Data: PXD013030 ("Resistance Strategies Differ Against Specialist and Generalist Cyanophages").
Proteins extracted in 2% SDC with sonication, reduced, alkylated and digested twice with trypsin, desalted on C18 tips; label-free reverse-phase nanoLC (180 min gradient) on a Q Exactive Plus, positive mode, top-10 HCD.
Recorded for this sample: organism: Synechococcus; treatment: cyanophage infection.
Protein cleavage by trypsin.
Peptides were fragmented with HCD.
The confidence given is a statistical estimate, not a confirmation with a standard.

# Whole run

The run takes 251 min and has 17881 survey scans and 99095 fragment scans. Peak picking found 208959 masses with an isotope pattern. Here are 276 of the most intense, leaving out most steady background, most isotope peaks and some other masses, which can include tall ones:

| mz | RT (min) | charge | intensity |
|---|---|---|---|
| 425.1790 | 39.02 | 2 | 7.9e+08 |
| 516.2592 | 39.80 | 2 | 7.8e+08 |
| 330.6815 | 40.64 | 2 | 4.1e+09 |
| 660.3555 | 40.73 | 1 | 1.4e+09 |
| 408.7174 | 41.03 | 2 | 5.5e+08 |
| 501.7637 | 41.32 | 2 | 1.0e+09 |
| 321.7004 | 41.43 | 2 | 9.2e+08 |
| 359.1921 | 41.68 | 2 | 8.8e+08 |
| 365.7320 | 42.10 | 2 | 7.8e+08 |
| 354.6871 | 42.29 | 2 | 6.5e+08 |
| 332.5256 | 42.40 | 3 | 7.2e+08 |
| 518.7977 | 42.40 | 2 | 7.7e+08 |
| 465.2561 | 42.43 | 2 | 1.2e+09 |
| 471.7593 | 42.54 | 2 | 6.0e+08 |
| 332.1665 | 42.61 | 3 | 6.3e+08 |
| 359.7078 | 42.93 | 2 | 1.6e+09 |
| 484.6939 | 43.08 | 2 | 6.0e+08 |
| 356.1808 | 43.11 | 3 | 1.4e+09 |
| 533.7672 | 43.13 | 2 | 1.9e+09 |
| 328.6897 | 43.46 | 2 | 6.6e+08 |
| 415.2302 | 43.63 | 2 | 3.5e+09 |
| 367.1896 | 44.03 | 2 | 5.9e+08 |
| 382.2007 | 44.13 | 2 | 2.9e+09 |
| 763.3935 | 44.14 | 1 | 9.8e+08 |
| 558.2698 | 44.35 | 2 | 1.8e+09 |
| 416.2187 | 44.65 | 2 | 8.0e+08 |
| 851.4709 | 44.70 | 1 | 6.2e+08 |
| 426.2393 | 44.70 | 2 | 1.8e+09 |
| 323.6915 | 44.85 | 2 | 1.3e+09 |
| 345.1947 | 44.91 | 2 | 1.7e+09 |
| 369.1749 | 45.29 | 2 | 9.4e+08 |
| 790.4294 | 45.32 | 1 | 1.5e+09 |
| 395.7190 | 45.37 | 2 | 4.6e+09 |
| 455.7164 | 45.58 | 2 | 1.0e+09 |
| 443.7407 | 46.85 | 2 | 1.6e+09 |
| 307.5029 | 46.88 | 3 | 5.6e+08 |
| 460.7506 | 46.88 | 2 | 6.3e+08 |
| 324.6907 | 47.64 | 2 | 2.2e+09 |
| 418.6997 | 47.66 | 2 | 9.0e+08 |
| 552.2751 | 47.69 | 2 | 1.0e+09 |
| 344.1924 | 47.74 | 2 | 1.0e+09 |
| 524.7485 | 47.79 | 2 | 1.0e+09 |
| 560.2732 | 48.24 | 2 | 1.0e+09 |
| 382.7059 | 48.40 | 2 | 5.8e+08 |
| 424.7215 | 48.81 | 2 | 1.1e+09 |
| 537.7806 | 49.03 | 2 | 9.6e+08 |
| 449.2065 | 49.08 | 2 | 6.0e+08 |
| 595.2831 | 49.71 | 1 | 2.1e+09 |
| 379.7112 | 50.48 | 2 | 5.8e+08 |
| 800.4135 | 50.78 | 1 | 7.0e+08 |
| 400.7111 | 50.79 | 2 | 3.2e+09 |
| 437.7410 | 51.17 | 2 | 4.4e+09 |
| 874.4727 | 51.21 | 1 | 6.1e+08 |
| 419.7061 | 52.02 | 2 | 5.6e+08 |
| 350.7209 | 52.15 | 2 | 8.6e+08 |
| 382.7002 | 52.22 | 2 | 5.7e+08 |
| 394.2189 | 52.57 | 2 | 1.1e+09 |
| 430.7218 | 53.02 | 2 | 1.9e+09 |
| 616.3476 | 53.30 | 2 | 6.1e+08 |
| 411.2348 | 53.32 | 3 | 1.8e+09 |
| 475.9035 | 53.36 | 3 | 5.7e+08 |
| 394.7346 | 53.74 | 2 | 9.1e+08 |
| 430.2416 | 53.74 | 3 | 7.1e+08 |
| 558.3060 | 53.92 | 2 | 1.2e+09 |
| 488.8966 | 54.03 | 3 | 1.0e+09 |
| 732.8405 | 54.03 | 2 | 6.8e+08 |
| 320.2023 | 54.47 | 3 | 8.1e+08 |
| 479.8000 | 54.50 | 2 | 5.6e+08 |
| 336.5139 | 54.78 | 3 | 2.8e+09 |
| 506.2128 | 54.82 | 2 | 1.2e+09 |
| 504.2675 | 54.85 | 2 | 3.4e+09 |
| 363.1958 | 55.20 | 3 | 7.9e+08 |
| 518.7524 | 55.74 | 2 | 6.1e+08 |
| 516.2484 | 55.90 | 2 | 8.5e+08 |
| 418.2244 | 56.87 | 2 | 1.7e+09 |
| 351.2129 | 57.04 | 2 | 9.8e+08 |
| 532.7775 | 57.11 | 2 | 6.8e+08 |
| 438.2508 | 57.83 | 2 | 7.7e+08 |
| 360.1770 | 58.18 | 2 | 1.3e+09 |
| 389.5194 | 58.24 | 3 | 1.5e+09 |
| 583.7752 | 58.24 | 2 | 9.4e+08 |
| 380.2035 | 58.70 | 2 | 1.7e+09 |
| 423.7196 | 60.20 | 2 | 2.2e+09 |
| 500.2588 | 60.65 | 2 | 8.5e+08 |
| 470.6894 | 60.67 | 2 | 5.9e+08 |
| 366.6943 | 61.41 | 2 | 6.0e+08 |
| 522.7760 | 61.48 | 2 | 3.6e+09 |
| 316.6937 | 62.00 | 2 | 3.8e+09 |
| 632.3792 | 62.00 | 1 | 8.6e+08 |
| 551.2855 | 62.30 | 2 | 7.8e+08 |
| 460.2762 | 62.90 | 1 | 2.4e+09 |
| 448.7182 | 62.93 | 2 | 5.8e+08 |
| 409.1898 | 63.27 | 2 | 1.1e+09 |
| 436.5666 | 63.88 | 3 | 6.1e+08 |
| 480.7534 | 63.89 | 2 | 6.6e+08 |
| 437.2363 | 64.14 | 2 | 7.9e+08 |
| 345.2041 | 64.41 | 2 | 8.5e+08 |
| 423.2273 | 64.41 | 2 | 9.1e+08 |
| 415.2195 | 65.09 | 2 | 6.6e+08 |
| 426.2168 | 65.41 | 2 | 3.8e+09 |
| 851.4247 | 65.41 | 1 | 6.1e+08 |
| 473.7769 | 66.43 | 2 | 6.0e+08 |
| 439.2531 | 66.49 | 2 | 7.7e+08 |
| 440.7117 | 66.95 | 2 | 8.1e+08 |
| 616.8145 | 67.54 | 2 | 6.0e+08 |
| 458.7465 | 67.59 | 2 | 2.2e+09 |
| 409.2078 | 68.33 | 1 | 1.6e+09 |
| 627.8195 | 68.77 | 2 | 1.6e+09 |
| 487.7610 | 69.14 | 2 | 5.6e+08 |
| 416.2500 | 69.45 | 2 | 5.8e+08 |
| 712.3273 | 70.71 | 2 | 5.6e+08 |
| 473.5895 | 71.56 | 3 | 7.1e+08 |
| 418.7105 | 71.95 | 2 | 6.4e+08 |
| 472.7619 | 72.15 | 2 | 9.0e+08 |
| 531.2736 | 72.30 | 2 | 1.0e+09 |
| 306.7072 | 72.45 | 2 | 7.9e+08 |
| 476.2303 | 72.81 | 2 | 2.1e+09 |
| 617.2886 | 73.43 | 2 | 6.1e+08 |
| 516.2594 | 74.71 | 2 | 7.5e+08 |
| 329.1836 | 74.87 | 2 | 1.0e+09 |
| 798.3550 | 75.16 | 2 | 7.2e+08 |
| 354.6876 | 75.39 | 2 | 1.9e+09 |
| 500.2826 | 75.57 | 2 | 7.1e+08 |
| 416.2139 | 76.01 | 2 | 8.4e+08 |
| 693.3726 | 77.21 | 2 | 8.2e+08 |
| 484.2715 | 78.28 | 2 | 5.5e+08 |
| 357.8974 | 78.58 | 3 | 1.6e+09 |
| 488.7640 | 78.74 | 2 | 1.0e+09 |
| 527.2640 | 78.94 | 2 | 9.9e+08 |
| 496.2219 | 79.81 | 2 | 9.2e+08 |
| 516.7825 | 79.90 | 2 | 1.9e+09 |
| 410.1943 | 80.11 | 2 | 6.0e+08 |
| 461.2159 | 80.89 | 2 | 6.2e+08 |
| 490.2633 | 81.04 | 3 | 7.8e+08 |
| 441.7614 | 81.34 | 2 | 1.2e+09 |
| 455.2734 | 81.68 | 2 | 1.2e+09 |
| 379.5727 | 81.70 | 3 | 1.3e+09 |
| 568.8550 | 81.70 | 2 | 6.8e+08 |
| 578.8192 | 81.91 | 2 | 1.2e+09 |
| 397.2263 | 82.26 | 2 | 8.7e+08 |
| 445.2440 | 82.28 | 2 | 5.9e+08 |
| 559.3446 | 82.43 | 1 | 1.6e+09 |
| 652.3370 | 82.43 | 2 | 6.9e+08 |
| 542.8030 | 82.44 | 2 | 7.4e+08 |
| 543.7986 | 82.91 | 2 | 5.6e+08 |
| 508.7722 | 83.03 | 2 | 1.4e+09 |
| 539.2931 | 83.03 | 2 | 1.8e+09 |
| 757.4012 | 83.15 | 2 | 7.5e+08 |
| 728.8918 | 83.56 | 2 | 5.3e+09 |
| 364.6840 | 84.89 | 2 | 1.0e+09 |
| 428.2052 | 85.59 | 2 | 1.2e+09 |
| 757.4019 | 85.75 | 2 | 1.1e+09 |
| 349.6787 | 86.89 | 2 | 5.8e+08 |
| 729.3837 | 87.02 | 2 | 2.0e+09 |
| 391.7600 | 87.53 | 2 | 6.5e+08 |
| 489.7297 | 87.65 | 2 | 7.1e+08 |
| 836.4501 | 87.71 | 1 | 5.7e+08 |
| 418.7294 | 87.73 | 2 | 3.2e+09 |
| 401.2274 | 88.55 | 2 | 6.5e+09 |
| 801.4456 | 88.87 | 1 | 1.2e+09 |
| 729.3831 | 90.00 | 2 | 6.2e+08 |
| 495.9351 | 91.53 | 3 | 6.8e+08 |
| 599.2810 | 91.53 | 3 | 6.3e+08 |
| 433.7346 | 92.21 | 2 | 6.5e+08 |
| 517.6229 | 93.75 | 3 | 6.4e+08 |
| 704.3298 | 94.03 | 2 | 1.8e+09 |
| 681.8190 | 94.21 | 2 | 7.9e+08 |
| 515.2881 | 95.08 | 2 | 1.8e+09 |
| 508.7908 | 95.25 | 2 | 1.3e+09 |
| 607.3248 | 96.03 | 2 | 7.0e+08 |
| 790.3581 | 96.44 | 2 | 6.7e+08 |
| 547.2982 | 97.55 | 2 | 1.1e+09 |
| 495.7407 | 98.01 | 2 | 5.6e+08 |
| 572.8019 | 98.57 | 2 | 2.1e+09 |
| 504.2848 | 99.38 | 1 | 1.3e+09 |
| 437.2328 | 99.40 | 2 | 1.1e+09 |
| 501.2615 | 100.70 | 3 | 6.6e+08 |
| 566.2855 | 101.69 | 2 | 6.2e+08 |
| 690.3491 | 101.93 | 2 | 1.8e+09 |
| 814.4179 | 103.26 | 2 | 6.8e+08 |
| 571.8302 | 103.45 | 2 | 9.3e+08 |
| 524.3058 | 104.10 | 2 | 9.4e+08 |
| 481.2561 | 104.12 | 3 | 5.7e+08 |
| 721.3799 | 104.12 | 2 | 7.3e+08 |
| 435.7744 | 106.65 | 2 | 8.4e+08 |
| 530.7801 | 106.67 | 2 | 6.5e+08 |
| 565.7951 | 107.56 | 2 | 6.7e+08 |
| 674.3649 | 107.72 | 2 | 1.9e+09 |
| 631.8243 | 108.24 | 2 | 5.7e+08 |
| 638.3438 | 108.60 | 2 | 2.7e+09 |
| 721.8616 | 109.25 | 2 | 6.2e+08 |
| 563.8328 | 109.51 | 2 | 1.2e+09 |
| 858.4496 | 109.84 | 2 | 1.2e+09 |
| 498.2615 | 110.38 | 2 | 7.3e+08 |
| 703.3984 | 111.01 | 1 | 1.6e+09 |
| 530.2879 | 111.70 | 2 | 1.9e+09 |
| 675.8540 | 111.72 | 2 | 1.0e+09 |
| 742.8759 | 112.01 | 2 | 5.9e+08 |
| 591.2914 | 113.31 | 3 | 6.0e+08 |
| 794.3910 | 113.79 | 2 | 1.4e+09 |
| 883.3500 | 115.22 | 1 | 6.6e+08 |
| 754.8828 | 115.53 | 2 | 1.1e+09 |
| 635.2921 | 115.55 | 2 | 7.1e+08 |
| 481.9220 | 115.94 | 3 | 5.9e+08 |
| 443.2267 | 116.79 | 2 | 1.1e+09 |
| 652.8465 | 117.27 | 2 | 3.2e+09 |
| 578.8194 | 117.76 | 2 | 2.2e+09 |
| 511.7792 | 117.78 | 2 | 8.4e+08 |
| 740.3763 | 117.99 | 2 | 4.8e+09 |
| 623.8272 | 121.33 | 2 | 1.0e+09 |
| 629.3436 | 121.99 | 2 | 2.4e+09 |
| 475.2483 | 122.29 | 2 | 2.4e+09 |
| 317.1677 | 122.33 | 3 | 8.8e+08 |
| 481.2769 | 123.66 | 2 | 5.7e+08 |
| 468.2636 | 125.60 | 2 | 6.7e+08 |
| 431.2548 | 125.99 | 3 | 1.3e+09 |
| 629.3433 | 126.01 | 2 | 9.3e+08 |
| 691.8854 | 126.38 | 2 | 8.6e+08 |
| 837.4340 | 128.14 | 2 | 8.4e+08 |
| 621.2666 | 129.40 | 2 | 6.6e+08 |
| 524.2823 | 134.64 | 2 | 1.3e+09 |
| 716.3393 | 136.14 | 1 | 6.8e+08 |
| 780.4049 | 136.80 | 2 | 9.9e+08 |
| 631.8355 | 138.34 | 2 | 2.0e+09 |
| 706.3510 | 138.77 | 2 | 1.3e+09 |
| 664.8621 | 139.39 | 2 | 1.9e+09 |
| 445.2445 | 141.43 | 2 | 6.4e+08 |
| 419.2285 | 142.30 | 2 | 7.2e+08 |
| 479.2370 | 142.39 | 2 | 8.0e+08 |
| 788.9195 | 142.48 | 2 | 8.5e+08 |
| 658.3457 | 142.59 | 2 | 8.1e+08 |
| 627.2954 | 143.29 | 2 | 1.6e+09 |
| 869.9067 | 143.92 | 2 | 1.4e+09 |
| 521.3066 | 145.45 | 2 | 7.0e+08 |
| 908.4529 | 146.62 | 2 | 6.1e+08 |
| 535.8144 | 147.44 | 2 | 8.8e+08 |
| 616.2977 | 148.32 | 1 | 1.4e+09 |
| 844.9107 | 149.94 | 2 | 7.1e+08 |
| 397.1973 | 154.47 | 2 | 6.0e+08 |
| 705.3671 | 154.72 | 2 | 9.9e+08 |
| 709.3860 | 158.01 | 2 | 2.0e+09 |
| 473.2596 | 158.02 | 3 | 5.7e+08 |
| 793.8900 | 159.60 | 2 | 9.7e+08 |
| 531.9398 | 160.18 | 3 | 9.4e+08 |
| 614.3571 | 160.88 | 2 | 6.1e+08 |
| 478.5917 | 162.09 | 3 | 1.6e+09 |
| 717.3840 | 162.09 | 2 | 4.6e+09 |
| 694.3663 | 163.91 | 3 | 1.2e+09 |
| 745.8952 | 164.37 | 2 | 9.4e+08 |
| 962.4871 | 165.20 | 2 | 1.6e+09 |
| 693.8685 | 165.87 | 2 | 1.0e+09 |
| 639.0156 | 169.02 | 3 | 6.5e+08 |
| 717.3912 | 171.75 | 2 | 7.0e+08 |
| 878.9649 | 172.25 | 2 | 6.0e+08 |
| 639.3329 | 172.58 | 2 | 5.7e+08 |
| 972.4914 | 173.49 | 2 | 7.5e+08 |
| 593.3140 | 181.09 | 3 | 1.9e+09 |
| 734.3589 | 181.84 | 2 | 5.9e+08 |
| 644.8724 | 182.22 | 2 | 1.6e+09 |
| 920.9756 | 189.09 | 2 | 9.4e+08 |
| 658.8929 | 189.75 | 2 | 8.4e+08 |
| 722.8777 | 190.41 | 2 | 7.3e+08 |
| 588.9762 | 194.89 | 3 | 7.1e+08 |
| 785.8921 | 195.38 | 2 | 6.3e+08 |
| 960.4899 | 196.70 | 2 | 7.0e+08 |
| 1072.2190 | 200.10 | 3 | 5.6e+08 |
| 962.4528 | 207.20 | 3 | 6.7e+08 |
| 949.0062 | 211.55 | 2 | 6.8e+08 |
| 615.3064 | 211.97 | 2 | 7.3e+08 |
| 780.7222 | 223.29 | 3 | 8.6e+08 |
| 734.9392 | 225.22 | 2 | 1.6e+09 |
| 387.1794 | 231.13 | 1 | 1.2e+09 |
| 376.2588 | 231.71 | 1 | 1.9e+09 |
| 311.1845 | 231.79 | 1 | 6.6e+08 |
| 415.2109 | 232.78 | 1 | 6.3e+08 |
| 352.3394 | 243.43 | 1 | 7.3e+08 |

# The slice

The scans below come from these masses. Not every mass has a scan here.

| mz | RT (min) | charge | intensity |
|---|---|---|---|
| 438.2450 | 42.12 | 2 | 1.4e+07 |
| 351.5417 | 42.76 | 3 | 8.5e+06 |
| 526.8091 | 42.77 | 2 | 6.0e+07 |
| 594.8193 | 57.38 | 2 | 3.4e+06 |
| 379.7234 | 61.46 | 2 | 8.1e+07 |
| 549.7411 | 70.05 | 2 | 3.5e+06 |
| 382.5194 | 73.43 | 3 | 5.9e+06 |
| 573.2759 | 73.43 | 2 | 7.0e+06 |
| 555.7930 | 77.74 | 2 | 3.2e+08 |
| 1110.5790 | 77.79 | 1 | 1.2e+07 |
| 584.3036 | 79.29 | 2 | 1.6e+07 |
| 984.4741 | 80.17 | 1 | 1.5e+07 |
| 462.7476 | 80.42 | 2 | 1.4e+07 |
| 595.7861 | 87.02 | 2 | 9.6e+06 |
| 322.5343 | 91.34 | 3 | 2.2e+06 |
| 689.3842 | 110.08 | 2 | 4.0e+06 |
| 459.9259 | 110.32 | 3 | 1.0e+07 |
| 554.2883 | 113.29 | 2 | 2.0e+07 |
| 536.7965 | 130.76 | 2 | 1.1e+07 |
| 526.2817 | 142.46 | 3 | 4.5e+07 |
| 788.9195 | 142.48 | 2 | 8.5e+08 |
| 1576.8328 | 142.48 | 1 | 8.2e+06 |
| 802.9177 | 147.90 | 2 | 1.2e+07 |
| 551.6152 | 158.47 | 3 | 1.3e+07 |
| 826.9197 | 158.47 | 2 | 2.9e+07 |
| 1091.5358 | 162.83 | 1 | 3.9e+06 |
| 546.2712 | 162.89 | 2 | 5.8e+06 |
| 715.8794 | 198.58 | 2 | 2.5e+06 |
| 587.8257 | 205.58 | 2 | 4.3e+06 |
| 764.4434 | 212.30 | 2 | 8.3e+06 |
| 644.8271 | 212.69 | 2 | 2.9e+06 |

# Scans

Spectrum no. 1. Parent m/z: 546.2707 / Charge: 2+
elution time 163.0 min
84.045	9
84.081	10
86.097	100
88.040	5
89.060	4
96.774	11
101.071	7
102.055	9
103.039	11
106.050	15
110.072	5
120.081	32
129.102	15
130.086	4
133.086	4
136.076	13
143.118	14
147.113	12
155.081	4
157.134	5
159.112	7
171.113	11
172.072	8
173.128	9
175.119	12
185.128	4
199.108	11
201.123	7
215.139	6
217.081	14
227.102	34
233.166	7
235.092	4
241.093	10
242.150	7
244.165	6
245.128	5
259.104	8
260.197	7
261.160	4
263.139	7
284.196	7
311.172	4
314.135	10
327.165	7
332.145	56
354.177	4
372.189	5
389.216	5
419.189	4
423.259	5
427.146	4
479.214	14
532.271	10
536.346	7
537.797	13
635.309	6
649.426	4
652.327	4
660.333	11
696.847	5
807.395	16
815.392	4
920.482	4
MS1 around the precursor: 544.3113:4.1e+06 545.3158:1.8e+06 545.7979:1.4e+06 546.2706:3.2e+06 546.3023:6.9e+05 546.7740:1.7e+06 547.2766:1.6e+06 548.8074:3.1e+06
Top candidate: GNSIQLFPES (prob. 99%)
Identified fragments: Imm-E-H2O at 84.045; Imm-L/I at 86.097; y1-H2O at 88.040; Imm-Q at 101.071; Imm-E at 102.055; y1 at 106.050; Imm-F at 120.081; b2 at 172.072; SI-CO internal at 173.128; PE-CO internal at 199.108; SI internal at 201.123; y2-H2O at 217.081; PE internal at 227.102; LF-CO internal at 233.166; y2 at 235.092; b3-H2O at 241.093; IQ internal at 242.150; FP internal at 245.128; b3 at 259.104; LF internal at 261.160; y3-H2O at 314.135; y3 at 332.145; b4-H2O at 354.177; b4 at 372.189; QLF internal at 389.216; y4 at 479.214; y8 at 920.482

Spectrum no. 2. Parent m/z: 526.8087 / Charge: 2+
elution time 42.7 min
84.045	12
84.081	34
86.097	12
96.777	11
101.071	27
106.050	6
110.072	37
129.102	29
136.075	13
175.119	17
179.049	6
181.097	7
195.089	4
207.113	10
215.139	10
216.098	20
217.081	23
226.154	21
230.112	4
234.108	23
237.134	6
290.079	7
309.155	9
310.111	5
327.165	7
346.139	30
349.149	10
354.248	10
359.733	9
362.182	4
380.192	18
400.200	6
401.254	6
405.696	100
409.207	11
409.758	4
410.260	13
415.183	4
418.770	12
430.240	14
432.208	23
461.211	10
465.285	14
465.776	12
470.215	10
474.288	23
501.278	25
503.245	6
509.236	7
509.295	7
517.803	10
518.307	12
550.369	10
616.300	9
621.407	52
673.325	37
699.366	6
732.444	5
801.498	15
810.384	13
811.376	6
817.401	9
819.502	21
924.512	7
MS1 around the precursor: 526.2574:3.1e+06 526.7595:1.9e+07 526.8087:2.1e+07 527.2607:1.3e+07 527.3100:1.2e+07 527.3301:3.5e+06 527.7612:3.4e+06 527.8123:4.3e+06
Top candidate: KPKPVAPTQS (prob. 99%)
Identified fragments: Imm-Q-NH3 at 84.045; Imm-K-NH3 at 84.081; Imm-Q at 101.071; y1 at 106.050; y2-H2O at 216.098; y2-NH3 at 217.081; b2 at 226.154; y2 at 234.108; PTQ-H2O internal at 309.155; PTQ internal at 327.165; b3 at 354.248; b7 2+ at 359.733; b8-H2O 2+ at 401.254; b8 2+ at 410.260; y4-NH3 at 415.183; y4 at 432.208; b9-H2O 2+ at 465.285; b9-NH3 2+ at 465.776; b9 2+ at 474.288; y5 at 503.245; precursor-H2O 2+ at 517.803; precursor-H2O 2+ iso1 at 518.307; b5 at 550.369; b6 at 621.407; y7 at 699.366; b8-H2O at 801.498; b8 at 819.502; y9 at 924.512

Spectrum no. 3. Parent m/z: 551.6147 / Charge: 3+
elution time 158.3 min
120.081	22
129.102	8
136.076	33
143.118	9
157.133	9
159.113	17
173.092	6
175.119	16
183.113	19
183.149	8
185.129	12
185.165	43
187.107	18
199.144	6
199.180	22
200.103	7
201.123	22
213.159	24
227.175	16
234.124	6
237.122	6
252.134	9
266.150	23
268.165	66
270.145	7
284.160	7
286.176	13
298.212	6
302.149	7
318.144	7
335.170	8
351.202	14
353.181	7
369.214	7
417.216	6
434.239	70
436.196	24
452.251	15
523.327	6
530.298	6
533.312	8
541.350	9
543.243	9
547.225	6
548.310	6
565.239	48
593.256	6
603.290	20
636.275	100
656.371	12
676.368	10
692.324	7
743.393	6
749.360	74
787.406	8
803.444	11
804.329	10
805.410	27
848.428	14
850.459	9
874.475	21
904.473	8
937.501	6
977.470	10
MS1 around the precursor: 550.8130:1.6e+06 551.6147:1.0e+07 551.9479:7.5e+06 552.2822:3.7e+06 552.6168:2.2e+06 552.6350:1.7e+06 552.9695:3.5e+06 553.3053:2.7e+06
Top candidate: IVYTAQEVLAETC[Carbamidomethyl]R (prob. 99%)
Identified fragments: Imm-Y at 136.076; LA-CO internal at 157.133; TA internal at 173.092; y1 at 175.119; LA internal at 185.129; a2 at 185.165; AQ internal at 200.103; b2 at 213.159; y3 at 436.196; b5-H2O at 530.298; y4-H2O at 547.225; b5 at 548.310; y4 at 565.239; y5 at 636.275; b6 at 676.368; y6 at 749.360; b7 at 805.410; y7 at 848.428; b8 at 904.473; y8 at 977.470

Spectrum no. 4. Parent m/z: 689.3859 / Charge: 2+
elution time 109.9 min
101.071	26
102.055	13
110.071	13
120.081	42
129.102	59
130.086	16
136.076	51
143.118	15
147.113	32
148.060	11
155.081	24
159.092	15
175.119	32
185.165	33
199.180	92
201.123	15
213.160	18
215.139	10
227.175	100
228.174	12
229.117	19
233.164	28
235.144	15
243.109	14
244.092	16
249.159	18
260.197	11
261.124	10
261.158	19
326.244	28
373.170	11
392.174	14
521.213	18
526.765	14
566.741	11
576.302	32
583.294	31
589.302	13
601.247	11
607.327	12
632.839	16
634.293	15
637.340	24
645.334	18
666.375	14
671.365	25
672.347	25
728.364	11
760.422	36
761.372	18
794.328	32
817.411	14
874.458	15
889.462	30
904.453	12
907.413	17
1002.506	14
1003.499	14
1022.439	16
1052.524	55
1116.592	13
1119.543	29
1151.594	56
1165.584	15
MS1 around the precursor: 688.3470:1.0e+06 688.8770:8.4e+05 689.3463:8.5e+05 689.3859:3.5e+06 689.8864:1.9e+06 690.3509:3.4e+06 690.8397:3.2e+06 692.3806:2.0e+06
Top candidate: IIVYEGAEDKLK (prob. 99%)
Identified fragments: Imm-E at 102.055; y1-H2O at 129.102; y1-NH3 at 130.086; Imm-Y at 136.076; y1 at 147.113; a2 at 199.180; b2 at 227.175; y2 at 260.197; b3 at 326.244; EDK internal at 373.170; y9 2+ at 526.765; y10 2+ at 576.302; b11-H2O 2+ at 607.327; y11 2+ at 632.839; y7 at 760.422; y8 at 889.462; y9 at 1052.524; y10 at 1151.594

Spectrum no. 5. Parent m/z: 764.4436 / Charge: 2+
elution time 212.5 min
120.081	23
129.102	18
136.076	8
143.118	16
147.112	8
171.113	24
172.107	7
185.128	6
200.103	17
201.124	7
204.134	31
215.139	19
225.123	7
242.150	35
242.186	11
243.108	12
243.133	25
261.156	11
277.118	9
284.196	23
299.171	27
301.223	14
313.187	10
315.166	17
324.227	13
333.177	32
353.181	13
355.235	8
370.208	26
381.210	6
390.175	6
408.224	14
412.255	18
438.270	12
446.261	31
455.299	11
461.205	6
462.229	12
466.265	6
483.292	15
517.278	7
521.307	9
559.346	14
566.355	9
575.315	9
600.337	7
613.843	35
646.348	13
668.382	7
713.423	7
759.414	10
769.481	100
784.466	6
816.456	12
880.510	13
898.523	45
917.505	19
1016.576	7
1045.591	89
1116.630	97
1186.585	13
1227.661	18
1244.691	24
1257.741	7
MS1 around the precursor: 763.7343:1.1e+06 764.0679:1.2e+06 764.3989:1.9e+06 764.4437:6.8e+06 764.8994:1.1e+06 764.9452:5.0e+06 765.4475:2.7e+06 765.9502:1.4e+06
Top candidate: LGIQAFEPLLIEGK (prob. 99%)
Identified fragments: Imm-F at 120.081; y1-H2O at 129.102; a2 at 143.118; y1 at 147.112; b2 at 171.113; QA-CO internal at 172.107; QA internal at 200.103; y2 at 204.134; IE-CO internal at 215.139; IE-H2O internal at 225.123; IQ internal at 242.150; IE internal at 243.133; FE internal at 277.118; b3 at 284.196; GIQ internal at 299.171; IQA internal at 313.187; y3-H2O at 315.166; PLL internal at 324.227; y3 at 333.177; GIQA internal at 370.208; b4 at 412.255; y4 at 446.261; a5 at 455.299; b5-NH3 at 466.265; b5 at 483.292; y5 at 559.346; PLLIE internal at 566.355; y11-H2O 2+ at 613.843; y7 at 769.481; y8-H2O at 880.510; y8 at 898.523; y9 at 1045.591; y10 at 1116.630; y11-NH3 at 1227.661; y11 at 1244.691

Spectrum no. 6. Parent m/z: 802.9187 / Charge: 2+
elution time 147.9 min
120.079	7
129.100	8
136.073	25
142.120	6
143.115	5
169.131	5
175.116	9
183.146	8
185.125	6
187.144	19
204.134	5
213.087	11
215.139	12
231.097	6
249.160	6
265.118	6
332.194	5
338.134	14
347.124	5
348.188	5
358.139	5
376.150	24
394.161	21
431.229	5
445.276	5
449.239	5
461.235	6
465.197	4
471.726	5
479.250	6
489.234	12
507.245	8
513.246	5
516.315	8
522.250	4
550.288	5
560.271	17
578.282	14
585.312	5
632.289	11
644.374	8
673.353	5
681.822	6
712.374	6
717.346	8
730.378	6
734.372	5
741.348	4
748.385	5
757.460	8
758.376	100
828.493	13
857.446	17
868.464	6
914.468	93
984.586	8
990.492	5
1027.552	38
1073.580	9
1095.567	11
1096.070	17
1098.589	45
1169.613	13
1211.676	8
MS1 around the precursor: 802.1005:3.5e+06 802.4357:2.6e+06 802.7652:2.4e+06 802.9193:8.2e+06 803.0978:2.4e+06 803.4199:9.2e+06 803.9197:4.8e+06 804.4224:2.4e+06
Top candidate: ETYIALGVPT[Formyl]QSAAR (prob. 75%) / ETYIALGVPTQS[Formyl]AAR (prob. 10%) / other (prob. 15%)
Localization is not certain.
Identified fragments (first sequence): Imm-Y at 136.073; y1 at 175.116; b2-H2O at 213.087; b2 at 231.097; TY internal at 265.118; YIA internal at 348.188; b3-H2O at 376.150; b3 at 394.161; TYIA internal at 449.239; a4 at 479.250; b4-H2O at 489.234; b4 at 507.245; a5 at 550.288; b5-H2O at 560.271; b5 at 578.282; b6-H2O at 673.353; b7-H2O at 730.378; y7-NH3 at 741.348; b7 at 748.385; y7 at 758.376; y8 at 857.446; y9 at 914.468; y10 at 1027.552; y11 at 1098.589; y12 at 1211.676

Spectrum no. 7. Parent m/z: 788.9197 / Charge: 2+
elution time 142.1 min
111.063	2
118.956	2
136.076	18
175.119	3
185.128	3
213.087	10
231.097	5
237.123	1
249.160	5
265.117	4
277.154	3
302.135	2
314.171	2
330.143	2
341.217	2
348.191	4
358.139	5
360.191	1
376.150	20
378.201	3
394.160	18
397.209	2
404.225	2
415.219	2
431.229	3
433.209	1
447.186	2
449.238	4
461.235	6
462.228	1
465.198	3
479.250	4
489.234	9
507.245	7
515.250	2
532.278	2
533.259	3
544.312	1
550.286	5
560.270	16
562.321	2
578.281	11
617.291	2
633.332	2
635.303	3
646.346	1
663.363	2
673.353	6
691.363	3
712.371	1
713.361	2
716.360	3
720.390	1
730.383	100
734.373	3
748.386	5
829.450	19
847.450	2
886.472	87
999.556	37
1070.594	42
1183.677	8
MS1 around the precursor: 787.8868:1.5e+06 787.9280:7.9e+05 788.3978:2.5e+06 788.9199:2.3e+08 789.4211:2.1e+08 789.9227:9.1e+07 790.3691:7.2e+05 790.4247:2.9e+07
Top candidate: ETYIALGVPTQSAAR (prob. 99%)
Identified fragments: Imm-Y at 136.076; y1 at 175.119; IA internal at 185.128; b2-H2O at 213.087; b2 at 231.097; TY-CO internal at 237.123; YI-CO internal at 249.160; TY internal at 265.117; YI internal at 277.154; ALGV internal at 341.217; YIA internal at 348.191; TYI-H2O internal at 360.191; b3-H2O at 376.150; TYI internal at 378.201; b3 at 394.160; y4 at 404.225; TYIA internal at 449.238; a4 at 479.250; b4-H2O at 489.234; b4 at 507.245; y5 at 532.278; a5 at 550.286; b5-H2O at 560.270; b5 at 578.281; y6 at 633.332; b6-H2O at 673.353; b6 at 691.363; y7-H2O at 712.371; y7-NH3 at 713.361; a7 at 720.390; y7 at 730.383; b7 at 748.386; y8 at 829.450; b8 at 847.450; y9 at 886.472; y10 at 999.556; y11 at 1070.594; y12 at 1183.677

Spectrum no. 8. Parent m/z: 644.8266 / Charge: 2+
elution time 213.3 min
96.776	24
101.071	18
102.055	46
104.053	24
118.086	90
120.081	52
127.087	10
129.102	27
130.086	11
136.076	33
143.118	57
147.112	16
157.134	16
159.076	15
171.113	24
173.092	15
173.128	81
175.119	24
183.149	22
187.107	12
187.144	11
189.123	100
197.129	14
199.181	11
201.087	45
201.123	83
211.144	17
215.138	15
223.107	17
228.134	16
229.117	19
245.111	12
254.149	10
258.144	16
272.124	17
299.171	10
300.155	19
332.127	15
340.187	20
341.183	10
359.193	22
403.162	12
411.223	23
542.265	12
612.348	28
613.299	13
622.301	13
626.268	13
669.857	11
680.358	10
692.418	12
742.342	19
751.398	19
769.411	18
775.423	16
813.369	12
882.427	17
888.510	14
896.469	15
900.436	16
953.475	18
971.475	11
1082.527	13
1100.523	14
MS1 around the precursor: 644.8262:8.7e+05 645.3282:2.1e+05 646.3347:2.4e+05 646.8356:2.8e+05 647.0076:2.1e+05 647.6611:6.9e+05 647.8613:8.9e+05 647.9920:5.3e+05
Top candidate: SLGTPLEAMAEAV (prob. 99%)
Identified fragments: Imm-E at 102.055; Imm-M at 104.053; y1 at 118.086; y2-H2O at 171.113; a2 at 173.128; y2 at 189.123; b2 at 201.123; b3 at 258.144; AEA internal at 272.124; y3-H2O at 300.155; EAM internal at 332.127; PLE internal at 340.187; b4-H2O at 341.183; b4 at 359.193; EAMA internal at 403.162; PLEA internal at 411.223; PLEAM internal at 542.265; PLEAMA internal at 613.299; b7-H2O at 680.358; b8-H2O at 751.398; b8 at 769.411; b9-H2O at 882.427; b9 at 900.436; b10-H2O at 953.475; b10 at 971.475; b11-H2O at 1082.527; b11 at 1100.523

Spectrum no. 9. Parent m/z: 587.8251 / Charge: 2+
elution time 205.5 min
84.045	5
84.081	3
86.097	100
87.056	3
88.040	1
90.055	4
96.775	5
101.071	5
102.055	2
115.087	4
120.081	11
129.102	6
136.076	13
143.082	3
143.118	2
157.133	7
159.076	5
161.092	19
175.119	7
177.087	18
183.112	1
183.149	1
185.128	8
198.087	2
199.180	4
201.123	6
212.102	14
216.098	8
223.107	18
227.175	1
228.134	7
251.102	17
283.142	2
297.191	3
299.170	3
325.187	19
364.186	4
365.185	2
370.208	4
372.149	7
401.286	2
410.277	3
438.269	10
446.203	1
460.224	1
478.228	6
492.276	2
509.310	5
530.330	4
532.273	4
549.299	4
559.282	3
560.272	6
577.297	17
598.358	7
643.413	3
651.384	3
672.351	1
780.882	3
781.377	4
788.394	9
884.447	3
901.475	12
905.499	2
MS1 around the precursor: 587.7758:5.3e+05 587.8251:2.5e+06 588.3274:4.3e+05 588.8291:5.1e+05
Top candidate: SYLNVPNILAA (prob. 99%)
Identified fragments: Imm-L/I at 86.097; Imm-N at 87.056; y1 at 90.055; Imm-Y at 136.076; y2-H2O at 143.082; LA-CO internal at 157.133; y2 at 161.092; LA internal at 185.128; IL-CO internal at 199.180; PN internal at 212.102; a2 at 223.107; IL internal at 227.175; LN internal at 228.134; b2 at 251.102; PNI internal at 325.187; b3 at 364.186; PNIL internal at 438.269; b4 at 478.228; PNILA internal at 509.310; a5 at 549.299; b5-H2O at 559.282; b5-NH3 at 560.272; b5 at 577.297; y6 at 598.358; b7 at 788.394; b8-NH3 at 884.447; b8 at 901.475

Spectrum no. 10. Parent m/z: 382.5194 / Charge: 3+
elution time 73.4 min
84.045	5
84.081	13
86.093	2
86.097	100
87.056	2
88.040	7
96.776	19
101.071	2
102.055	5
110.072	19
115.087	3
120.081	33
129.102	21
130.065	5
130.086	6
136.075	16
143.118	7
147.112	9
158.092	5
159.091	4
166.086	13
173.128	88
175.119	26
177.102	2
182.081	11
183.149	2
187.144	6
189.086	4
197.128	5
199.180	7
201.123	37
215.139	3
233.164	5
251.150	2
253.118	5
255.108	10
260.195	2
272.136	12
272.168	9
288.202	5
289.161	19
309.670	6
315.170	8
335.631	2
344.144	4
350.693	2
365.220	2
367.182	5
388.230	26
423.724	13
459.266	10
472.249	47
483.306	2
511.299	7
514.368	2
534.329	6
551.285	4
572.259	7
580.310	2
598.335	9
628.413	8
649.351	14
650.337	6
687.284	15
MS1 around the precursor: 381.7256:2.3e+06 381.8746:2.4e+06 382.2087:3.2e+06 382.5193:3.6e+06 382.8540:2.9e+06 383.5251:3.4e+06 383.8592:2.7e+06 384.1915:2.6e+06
Top candidate: DRWNDAVNR (prob. 99%)
Identified fragments: Imm-N at 87.056; a1 at 88.040; y1-NH3 at 158.092; Imm-W at 159.091; y1 at 175.119; b2-NH3 at 255.108; b2 at 272.136; y2 at 289.161; b5-NH3 2+ at 335.631; b5 2+ at 344.144; y3 at 388.230; y4 at 459.266; b4 at 572.259; b5 at 687.284

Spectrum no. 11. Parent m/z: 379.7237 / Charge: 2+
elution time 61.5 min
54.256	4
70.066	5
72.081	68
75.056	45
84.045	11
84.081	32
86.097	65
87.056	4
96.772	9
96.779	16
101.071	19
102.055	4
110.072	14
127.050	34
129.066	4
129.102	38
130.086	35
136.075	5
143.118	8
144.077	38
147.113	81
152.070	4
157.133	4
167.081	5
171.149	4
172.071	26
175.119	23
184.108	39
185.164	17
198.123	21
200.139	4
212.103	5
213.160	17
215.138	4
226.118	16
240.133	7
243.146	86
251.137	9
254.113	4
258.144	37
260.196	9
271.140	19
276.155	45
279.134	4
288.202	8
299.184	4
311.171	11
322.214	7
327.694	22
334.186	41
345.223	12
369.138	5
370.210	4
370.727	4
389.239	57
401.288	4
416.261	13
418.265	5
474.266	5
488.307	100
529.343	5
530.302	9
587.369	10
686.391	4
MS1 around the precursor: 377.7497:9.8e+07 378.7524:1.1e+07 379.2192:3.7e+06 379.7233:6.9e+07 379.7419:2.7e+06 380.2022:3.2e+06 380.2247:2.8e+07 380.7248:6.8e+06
Top candidate: not identified

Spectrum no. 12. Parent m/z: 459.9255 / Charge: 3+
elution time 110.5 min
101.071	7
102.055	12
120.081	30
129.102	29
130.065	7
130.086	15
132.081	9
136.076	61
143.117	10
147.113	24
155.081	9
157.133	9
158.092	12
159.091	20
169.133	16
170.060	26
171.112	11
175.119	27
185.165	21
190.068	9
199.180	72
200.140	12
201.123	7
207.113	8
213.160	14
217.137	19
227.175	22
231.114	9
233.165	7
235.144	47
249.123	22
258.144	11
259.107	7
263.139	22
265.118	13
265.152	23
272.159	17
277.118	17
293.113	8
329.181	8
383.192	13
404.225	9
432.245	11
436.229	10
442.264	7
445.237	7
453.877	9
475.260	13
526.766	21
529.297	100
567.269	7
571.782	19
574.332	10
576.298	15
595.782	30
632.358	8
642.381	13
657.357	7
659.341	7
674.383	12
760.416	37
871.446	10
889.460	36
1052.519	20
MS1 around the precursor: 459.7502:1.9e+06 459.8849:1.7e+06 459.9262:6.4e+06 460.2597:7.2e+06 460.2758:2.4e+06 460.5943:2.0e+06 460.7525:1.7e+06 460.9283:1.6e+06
The same neutral mass as scan 4, in a different charge state. Shared peaks include scan 4's b2, y1, y7, y8, y9, y9 2+ and y10 2+.
Top candidate: IIVYEGAEDKLK (prob. 99%)
Identified fragments: Imm-E at 102.055; y1-H2O at 129.102; y1-NH3 at 130.086; Imm-Y at 136.076; y1 at 147.113; a2 at 199.180; b2 at 227.175; y8-H2O 2+ at 436.229; y8 2+ at 445.237; y9 2+ at 526.766; y10 2+ at 576.298; y5 at 632.358; b6-H2O at 657.357; y7 at 760.416; y8-H2O at 871.446; y8 at 889.460; y9 at 1052.519

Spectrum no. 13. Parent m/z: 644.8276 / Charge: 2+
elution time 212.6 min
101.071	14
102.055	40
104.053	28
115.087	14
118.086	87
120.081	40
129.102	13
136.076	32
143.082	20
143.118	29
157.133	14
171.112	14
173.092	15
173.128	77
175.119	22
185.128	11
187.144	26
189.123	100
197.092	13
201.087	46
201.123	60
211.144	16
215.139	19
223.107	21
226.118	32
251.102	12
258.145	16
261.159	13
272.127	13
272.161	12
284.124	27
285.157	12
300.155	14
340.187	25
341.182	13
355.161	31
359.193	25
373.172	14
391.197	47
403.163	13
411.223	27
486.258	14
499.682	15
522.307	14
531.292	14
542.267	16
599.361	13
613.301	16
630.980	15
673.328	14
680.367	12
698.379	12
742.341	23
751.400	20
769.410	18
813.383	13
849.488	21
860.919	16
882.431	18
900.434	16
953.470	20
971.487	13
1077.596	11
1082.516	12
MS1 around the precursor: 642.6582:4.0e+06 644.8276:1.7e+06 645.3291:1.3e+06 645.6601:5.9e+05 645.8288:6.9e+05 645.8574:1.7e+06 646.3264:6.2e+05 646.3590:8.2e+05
The same precursor as scan 8. The peaks in common include scan 8's b2, b3, b4, b8, b10, y1 and y2.
Top candidate: SLGTPLEAMAEAV (prob. 99%)
Identified fragments: Imm-E at 102.055; Imm-M at 104.053; y1 at 118.086; y2-H2O at 171.112; a2 at 173.128; y2 at 189.123; b2 at 201.123; b3 at 258.145; AEA internal at 272.127; LGT internal at 272.161; y3-H2O at 300.155; PLE internal at 340.187; b4-H2O at 341.182; b4 at 359.193; EAMA internal at 403.163; PLEA internal at 411.223; PLEAM internal at 542.267; PLEAMA internal at 613.301; b7-H2O at 680.367; b8-H2O at 751.400; b8 at 769.410; b9-H2O at 882.431; b10-H2O at 953.470; b10 at 971.487; b11-H2O at 1082.516

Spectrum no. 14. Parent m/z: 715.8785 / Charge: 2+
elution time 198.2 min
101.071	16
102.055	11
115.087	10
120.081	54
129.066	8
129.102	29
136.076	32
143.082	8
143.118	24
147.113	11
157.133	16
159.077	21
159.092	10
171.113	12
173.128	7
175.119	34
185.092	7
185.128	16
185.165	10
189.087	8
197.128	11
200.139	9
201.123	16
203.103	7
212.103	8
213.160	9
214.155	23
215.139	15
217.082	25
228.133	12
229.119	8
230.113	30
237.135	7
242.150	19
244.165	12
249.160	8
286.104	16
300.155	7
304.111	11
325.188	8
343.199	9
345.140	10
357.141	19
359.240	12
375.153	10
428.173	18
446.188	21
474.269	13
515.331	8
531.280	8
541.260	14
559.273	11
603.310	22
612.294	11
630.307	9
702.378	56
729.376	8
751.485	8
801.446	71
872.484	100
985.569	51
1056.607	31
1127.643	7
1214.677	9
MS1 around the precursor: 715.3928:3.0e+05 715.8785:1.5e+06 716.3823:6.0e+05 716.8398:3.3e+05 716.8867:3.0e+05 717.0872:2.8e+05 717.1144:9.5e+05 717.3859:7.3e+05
Top candidate: TDSAALAVVEDLAR (prob. 99%)
Identified fragments: Imm-E at 102.055; AA-CO internal at 115.087; AA internal at 143.082; AV-CO internal at 143.118; AL-CO internal at 157.133; SA internal at 159.077; AV internal at 171.113; y1 at 175.119; AL internal at 185.128; a2 at 189.087; VE-CO internal at 201.123; SAA-H2O internal at 212.103; b2 at 217.082; VE internal at 229.119; SAA internal at 230.113; b3-H2O at 286.104; DLA internal at 300.155; b3 at 304.111; SAAL internal at 343.199; DSAA internal at 345.140; b4-H2O at 357.141; y3 at 359.240; b4 at 375.153; b5-H2O at 428.173; b5 at 446.188; y4 at 474.269; a6 at 531.280; b6-H2O at 541.260; b6 at 559.273; y5 at 603.310; b7-H2O at 612.294; b7 at 630.307; y6 at 702.378; b8 at 729.376; y7 at 801.446; y8 at 872.484; y9 at 985.569; y10 at 1056.607; y11 at 1127.643; y12 at 1214.677

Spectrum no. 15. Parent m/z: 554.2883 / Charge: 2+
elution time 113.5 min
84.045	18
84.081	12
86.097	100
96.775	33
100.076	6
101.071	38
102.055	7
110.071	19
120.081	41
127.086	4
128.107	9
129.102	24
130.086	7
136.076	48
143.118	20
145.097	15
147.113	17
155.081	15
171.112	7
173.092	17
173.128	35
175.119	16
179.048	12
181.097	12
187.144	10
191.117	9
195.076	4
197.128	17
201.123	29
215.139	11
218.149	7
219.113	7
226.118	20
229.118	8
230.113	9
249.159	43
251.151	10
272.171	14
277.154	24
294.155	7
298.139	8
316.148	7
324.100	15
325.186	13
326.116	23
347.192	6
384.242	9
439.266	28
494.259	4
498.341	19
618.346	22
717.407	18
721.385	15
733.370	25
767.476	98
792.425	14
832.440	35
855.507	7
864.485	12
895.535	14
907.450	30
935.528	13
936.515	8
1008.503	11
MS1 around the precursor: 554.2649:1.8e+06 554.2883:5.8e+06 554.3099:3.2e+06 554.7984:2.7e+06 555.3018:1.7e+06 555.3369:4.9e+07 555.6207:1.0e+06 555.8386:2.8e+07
Top candidate: VTDAGGLFAEK (prob. 99%)
Identified fragments: Imm-E-H2O at 84.045; Imm-K-NH3 at 84.081; Imm-L/I at 86.097; Imm-E at 102.055; Imm-F at 120.081; y1-H2O at 129.102; y1-NH3 at 130.086; y1 at 147.113; a2 at 173.128; b2 at 201.123; b3-H2O at 298.139; b3 at 316.148; y3 at 347.192; y4 at 494.259; y7 at 721.385; y8 at 792.425; y9 at 907.450; y10 at 1008.503

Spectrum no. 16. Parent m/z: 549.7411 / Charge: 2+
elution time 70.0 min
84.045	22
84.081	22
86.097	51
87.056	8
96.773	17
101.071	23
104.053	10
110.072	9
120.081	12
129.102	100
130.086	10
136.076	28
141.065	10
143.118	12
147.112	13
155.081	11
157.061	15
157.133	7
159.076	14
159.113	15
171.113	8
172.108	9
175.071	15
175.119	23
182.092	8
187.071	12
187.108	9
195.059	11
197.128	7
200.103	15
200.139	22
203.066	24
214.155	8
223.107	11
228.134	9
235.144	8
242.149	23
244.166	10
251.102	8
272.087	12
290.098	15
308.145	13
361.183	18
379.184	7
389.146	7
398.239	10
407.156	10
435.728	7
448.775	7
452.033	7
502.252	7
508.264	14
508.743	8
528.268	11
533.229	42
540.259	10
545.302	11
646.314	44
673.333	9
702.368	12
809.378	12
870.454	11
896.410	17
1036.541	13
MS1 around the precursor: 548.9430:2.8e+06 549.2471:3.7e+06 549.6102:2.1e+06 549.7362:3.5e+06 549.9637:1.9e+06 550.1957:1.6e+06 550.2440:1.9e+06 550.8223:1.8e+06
Top candidate: SDSYLGREN[Deamidated]G (prob. 60%) / other (prob. 40%)
Identified fragments: Imm-E-H2O at 84.045; Imm-L/I at 86.097; Imm-Y at 136.076; a2 at 175.071; b2 at 203.066; b3-H2O at 272.087; b3 at 290.098; y5 at 533.229; y6 at 646.314; y7 at 809.378; y8 at 896.410

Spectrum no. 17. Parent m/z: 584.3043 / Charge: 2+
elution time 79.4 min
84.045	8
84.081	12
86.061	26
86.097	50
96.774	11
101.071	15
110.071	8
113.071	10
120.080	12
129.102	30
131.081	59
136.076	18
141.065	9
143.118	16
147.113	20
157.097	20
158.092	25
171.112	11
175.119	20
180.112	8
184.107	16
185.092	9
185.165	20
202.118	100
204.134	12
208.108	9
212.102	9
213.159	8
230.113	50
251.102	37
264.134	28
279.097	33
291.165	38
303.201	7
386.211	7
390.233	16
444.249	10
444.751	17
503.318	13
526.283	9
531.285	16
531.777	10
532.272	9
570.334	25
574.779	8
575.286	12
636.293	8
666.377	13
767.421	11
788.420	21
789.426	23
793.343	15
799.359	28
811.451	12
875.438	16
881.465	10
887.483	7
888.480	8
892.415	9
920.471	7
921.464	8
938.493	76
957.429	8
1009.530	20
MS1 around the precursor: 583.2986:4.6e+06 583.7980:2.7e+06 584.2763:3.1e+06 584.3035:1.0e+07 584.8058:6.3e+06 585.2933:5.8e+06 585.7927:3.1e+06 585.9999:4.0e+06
Top candidate: [Carbamidomethyl]-TAGNTYLVSGK (prob. 55%) / other (prob. 45%)
Identified fragments: Imm-K-NH3 at 84.081; Imm-L/I at 86.097; y1-H2O at 129.102; a1 at 131.081; Imm-Y at 136.076; y1 at 147.113; LV-CO internal at 185.165; a2 at 202.118; y2 at 204.134; b2-H2O at 212.102; LV internal at 213.159; b2 at 230.113; y3 at 291.165; y4 at 390.233; y5 at 503.318; y6 at 666.377; y7 at 767.421; y8 at 881.465; y9-NH3 at 921.464; y9 at 938.493; y10 at 1009.530

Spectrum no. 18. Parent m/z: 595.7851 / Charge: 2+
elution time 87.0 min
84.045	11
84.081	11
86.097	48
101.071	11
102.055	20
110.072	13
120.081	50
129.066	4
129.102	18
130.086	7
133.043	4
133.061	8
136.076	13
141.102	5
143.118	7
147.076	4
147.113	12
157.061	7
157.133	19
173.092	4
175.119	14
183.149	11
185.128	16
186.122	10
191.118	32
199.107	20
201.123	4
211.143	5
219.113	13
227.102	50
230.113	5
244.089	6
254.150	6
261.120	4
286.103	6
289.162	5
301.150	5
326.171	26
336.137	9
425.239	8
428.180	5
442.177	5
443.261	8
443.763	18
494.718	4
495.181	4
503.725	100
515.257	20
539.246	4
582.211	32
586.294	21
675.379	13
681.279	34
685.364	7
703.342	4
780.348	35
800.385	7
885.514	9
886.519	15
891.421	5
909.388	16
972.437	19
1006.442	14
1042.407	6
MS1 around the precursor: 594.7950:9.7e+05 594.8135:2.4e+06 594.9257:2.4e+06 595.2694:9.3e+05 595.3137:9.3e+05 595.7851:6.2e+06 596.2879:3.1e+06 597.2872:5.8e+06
Top candidate: LAPEVVSC[Carbamidomethyl]C[Carbamidomethyl]R (prob. 99%)
Identified fragments: Imm-E-H2O at 84.045; Imm-L/I at 86.097; Imm-E at 102.055; Imm-C(cam) at 133.043; a2 at 157.133; y1 at 175.119; b2 at 185.128; PEV internal at 326.171; PEVV internal at 425.239; y8-H2O 2+ at 494.718; y3 at 495.181; y8 2+ at 503.725; y9 2+ at 539.246; y4 at 582.211; y5 at 681.279; y6 at 780.348; y7 at 909.388; y8 at 1006.442

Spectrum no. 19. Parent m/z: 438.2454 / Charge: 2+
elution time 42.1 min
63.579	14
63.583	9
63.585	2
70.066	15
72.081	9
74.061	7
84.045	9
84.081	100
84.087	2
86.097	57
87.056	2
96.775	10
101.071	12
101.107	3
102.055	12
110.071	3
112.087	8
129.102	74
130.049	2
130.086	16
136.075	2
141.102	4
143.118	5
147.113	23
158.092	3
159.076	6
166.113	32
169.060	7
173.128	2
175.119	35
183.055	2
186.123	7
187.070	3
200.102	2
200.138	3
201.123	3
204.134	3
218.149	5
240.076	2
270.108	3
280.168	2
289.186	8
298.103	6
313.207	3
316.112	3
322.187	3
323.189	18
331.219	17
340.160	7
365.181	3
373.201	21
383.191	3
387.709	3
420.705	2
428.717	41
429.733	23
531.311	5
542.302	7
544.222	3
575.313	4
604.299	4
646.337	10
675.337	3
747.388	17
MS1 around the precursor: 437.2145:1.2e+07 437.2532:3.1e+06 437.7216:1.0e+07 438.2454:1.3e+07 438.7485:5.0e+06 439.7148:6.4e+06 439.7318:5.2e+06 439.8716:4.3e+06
Top candidate: KTDIEAAK (prob. 90%)
Identified fragments: Imm-T at 74.061; Imm-E-H2O at 84.045; Imm-K-NH3 at 84.081; Imm-L/I at 86.097; a1 at 101.107; Imm-E at 102.055; y1-H2O at 129.102; y1-NH3 at 130.086; y1 at 147.113; y2-H2O at 200.138; y2-NH3 at 201.123; y2 at 218.149; y3 at 289.186; precursor-NH3 2+ at 429.733; y5 at 531.311; y6 at 646.337; y7 at 747.388

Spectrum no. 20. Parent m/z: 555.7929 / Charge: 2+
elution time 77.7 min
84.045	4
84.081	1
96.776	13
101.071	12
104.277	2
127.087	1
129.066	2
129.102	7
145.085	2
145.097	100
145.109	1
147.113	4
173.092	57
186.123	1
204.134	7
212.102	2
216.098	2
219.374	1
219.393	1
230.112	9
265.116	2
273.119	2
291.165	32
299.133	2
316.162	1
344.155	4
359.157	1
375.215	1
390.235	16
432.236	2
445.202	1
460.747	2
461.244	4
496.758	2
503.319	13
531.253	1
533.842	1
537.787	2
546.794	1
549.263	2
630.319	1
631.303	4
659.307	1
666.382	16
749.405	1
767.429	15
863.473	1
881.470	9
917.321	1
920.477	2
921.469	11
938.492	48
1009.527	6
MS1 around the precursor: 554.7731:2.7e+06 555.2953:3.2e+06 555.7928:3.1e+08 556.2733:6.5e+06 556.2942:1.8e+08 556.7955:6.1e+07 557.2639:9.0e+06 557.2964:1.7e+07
Top candidate: TAGNTYLVSGK (prob. 99%)
Identified fragments: Imm-K-NH3 at 84.081; AG-CO internal at 101.071; AG internal at 129.066; y1-H2O at 129.102; a2 at 145.097; y1 at 147.113; b2 at 173.092; y2-H2O at 186.123; y2 at 204.134; b3-H2O at 212.102; NT internal at 216.098; b3 at 230.112; TY internal at 265.116; GNT internal at 273.119; y3 at 291.165; a4 at 316.162; b4 at 344.155; y7-H2O 2+ at 375.215; y4 at 390.235; y8-H2O 2+ at 432.236; b5 at 445.202; y9-H2O 2+ at 460.747; y10-NH3 2+ at 496.758; y5 at 503.319; precursor-H2O 2+ at 546.794; y6 at 666.382; y7 at 767.429; y8 at 881.470; y9-H2O at 920.477; y9-NH3 at 921.469; y9 at 938.492; y10 at 1009.527

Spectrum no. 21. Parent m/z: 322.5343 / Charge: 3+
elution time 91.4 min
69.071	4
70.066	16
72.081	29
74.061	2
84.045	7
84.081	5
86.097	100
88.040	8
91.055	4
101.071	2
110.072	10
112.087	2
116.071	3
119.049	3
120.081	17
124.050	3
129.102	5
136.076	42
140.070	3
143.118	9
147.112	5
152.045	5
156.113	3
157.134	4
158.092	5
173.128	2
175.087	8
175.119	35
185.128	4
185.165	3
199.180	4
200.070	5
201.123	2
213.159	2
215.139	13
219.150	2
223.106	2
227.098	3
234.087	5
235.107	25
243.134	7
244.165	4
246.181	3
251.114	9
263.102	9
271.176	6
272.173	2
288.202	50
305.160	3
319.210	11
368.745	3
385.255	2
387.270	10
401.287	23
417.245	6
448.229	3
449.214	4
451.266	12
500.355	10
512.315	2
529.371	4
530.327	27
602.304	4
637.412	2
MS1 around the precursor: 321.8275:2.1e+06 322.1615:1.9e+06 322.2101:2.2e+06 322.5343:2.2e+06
Top candidate: QTVHLVLR (prob. 99%)
Identified fragments: Imm-V at 72.081; Imm-T at 74.061; Imm-Q-NH3 at 84.045; Imm-L/I at 86.097; a1 at 101.071; Imm-H at 110.072; Imm-R-NH3 at 112.087; y1-NH3 at 158.092; TV-CO internal at 173.128; y1 at 175.119; LV-CO internal at 185.165; TV internal at 201.123; LV internal at 213.159; y2-NH3 at 271.176; y2 at 288.202; y5 2+ at 319.210; y6 2+ at 368.745; y3 at 387.270; b4-H2O at 448.229; b4-NH3 at 449.214; TVHL internal at 451.266; y4 at 500.355; y5 at 637.412

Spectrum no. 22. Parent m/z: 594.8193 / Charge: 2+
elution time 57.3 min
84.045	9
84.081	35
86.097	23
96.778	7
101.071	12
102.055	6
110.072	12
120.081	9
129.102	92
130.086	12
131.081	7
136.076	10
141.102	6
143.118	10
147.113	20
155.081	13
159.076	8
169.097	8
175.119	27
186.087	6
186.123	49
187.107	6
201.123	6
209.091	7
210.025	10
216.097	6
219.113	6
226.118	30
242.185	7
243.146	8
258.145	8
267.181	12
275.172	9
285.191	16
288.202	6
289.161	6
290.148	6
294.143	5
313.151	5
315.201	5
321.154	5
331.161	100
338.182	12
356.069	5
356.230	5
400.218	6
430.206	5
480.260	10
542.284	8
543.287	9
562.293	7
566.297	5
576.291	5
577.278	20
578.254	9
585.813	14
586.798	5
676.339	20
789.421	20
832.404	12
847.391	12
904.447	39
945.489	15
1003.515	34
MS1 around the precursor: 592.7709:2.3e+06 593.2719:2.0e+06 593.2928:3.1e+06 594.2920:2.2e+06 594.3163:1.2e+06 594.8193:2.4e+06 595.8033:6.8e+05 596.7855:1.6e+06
Top candidate: GKVDLNNSSVR (prob. 99%)
Identified fragments: Imm-K-NH3 at 84.081; Imm-L/I at 86.097; b2-NH3 at 169.097; y1 at 175.119; b2 at 186.123; b3-H2O at 267.181; b3 at 285.191; b4 at 400.218; y5 at 562.293; precursor-H2O 2+ at 585.813; y6 at 676.339; y7 at 789.421; y8 at 904.447; y9 at 1003.515

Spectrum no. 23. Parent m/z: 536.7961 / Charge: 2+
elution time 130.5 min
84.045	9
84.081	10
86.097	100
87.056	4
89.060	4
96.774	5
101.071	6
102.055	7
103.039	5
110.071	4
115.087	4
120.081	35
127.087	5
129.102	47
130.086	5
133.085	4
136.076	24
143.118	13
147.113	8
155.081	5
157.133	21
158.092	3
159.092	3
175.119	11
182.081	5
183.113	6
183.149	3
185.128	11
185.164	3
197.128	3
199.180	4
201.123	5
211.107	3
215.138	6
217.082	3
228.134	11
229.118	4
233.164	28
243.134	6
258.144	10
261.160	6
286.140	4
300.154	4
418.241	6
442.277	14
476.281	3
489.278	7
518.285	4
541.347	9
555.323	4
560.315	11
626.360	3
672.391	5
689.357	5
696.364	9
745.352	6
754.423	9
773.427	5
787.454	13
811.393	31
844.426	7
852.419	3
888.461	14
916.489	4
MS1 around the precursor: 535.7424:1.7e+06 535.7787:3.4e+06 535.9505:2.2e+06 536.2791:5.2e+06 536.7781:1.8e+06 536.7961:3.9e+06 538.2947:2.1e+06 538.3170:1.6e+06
Top candidate: [Carbamidomethyl]-VEGLVEELK (prob. 30%) / other (prob. 70%)
Identified fragments: Imm-E-H2O at 84.045; Imm-K-NH3 at 84.081; Imm-L/I at 86.097; Imm-E at 102.055; a1 at 129.102; y1-NH3 at 130.086; y1 at 147.113; a2 at 258.144; b2 at 286.140; EGL internal at 300.154; y4 at 518.285; b5 at 555.323; y7 at 787.454; y8 at 916.489

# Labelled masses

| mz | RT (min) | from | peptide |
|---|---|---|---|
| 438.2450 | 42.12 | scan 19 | KTDIEAAK |
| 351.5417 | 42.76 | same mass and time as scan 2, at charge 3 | KPKPVAPTQS |
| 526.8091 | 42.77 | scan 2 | KPKPVAPTQS |
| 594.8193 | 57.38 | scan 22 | GKVDLNNSSVR |
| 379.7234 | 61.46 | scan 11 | unlabelled |
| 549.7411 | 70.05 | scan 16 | SDSYLGREN[Deamidated]G (uncertain) |
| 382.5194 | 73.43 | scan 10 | DRWNDAVNR |
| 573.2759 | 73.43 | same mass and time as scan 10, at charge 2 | DRWNDAVNR |
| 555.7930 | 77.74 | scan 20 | TAGNTYLVSGK |
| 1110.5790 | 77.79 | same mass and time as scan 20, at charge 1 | TAGNTYLVSGK |
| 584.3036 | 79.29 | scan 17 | [Carbamidomethyl]-TAGNTYLVSGK (uncertain) |
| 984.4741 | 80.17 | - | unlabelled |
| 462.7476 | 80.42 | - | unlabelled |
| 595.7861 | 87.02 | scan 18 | LAPEVVSC[Carbamidomethyl]C[Carbamidomethyl]R |
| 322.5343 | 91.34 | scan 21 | QTVHLVLR |
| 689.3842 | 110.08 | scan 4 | IIVYEGAEDKLK |
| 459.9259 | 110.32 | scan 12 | IIVYEGAEDKLK |
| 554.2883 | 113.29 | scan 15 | VTDAGGLFAEK |
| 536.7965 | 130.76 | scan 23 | [Carbamidomethyl]-VEGLVEELK (only a guess) |
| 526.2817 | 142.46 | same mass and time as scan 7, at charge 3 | ETYIALGVPTQSAAR |
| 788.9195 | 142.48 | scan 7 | ETYIALGVPTQSAAR |
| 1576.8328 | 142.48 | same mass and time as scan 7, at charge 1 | ETYIALGVPTQSAAR |
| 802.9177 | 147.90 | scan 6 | ETYIALGVPT[Formyl]QSAAR (site uncertain) |
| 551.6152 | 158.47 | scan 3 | IVYTAQEVLAETC[Carbamidomethyl]R |
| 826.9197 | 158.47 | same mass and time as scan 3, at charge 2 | IVYTAQEVLAETC[Carbamidomethyl]R |
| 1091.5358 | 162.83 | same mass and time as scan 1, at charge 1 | GNSIQLFPES |
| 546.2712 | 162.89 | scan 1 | GNSIQLFPES |
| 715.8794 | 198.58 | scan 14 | TDSAALAVVEDLAR |
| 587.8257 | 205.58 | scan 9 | SYLNVPNILAA |
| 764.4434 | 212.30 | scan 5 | LGIQAFEPLLIEGK |
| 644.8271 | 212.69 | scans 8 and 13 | SLGTPLEAMAEAV |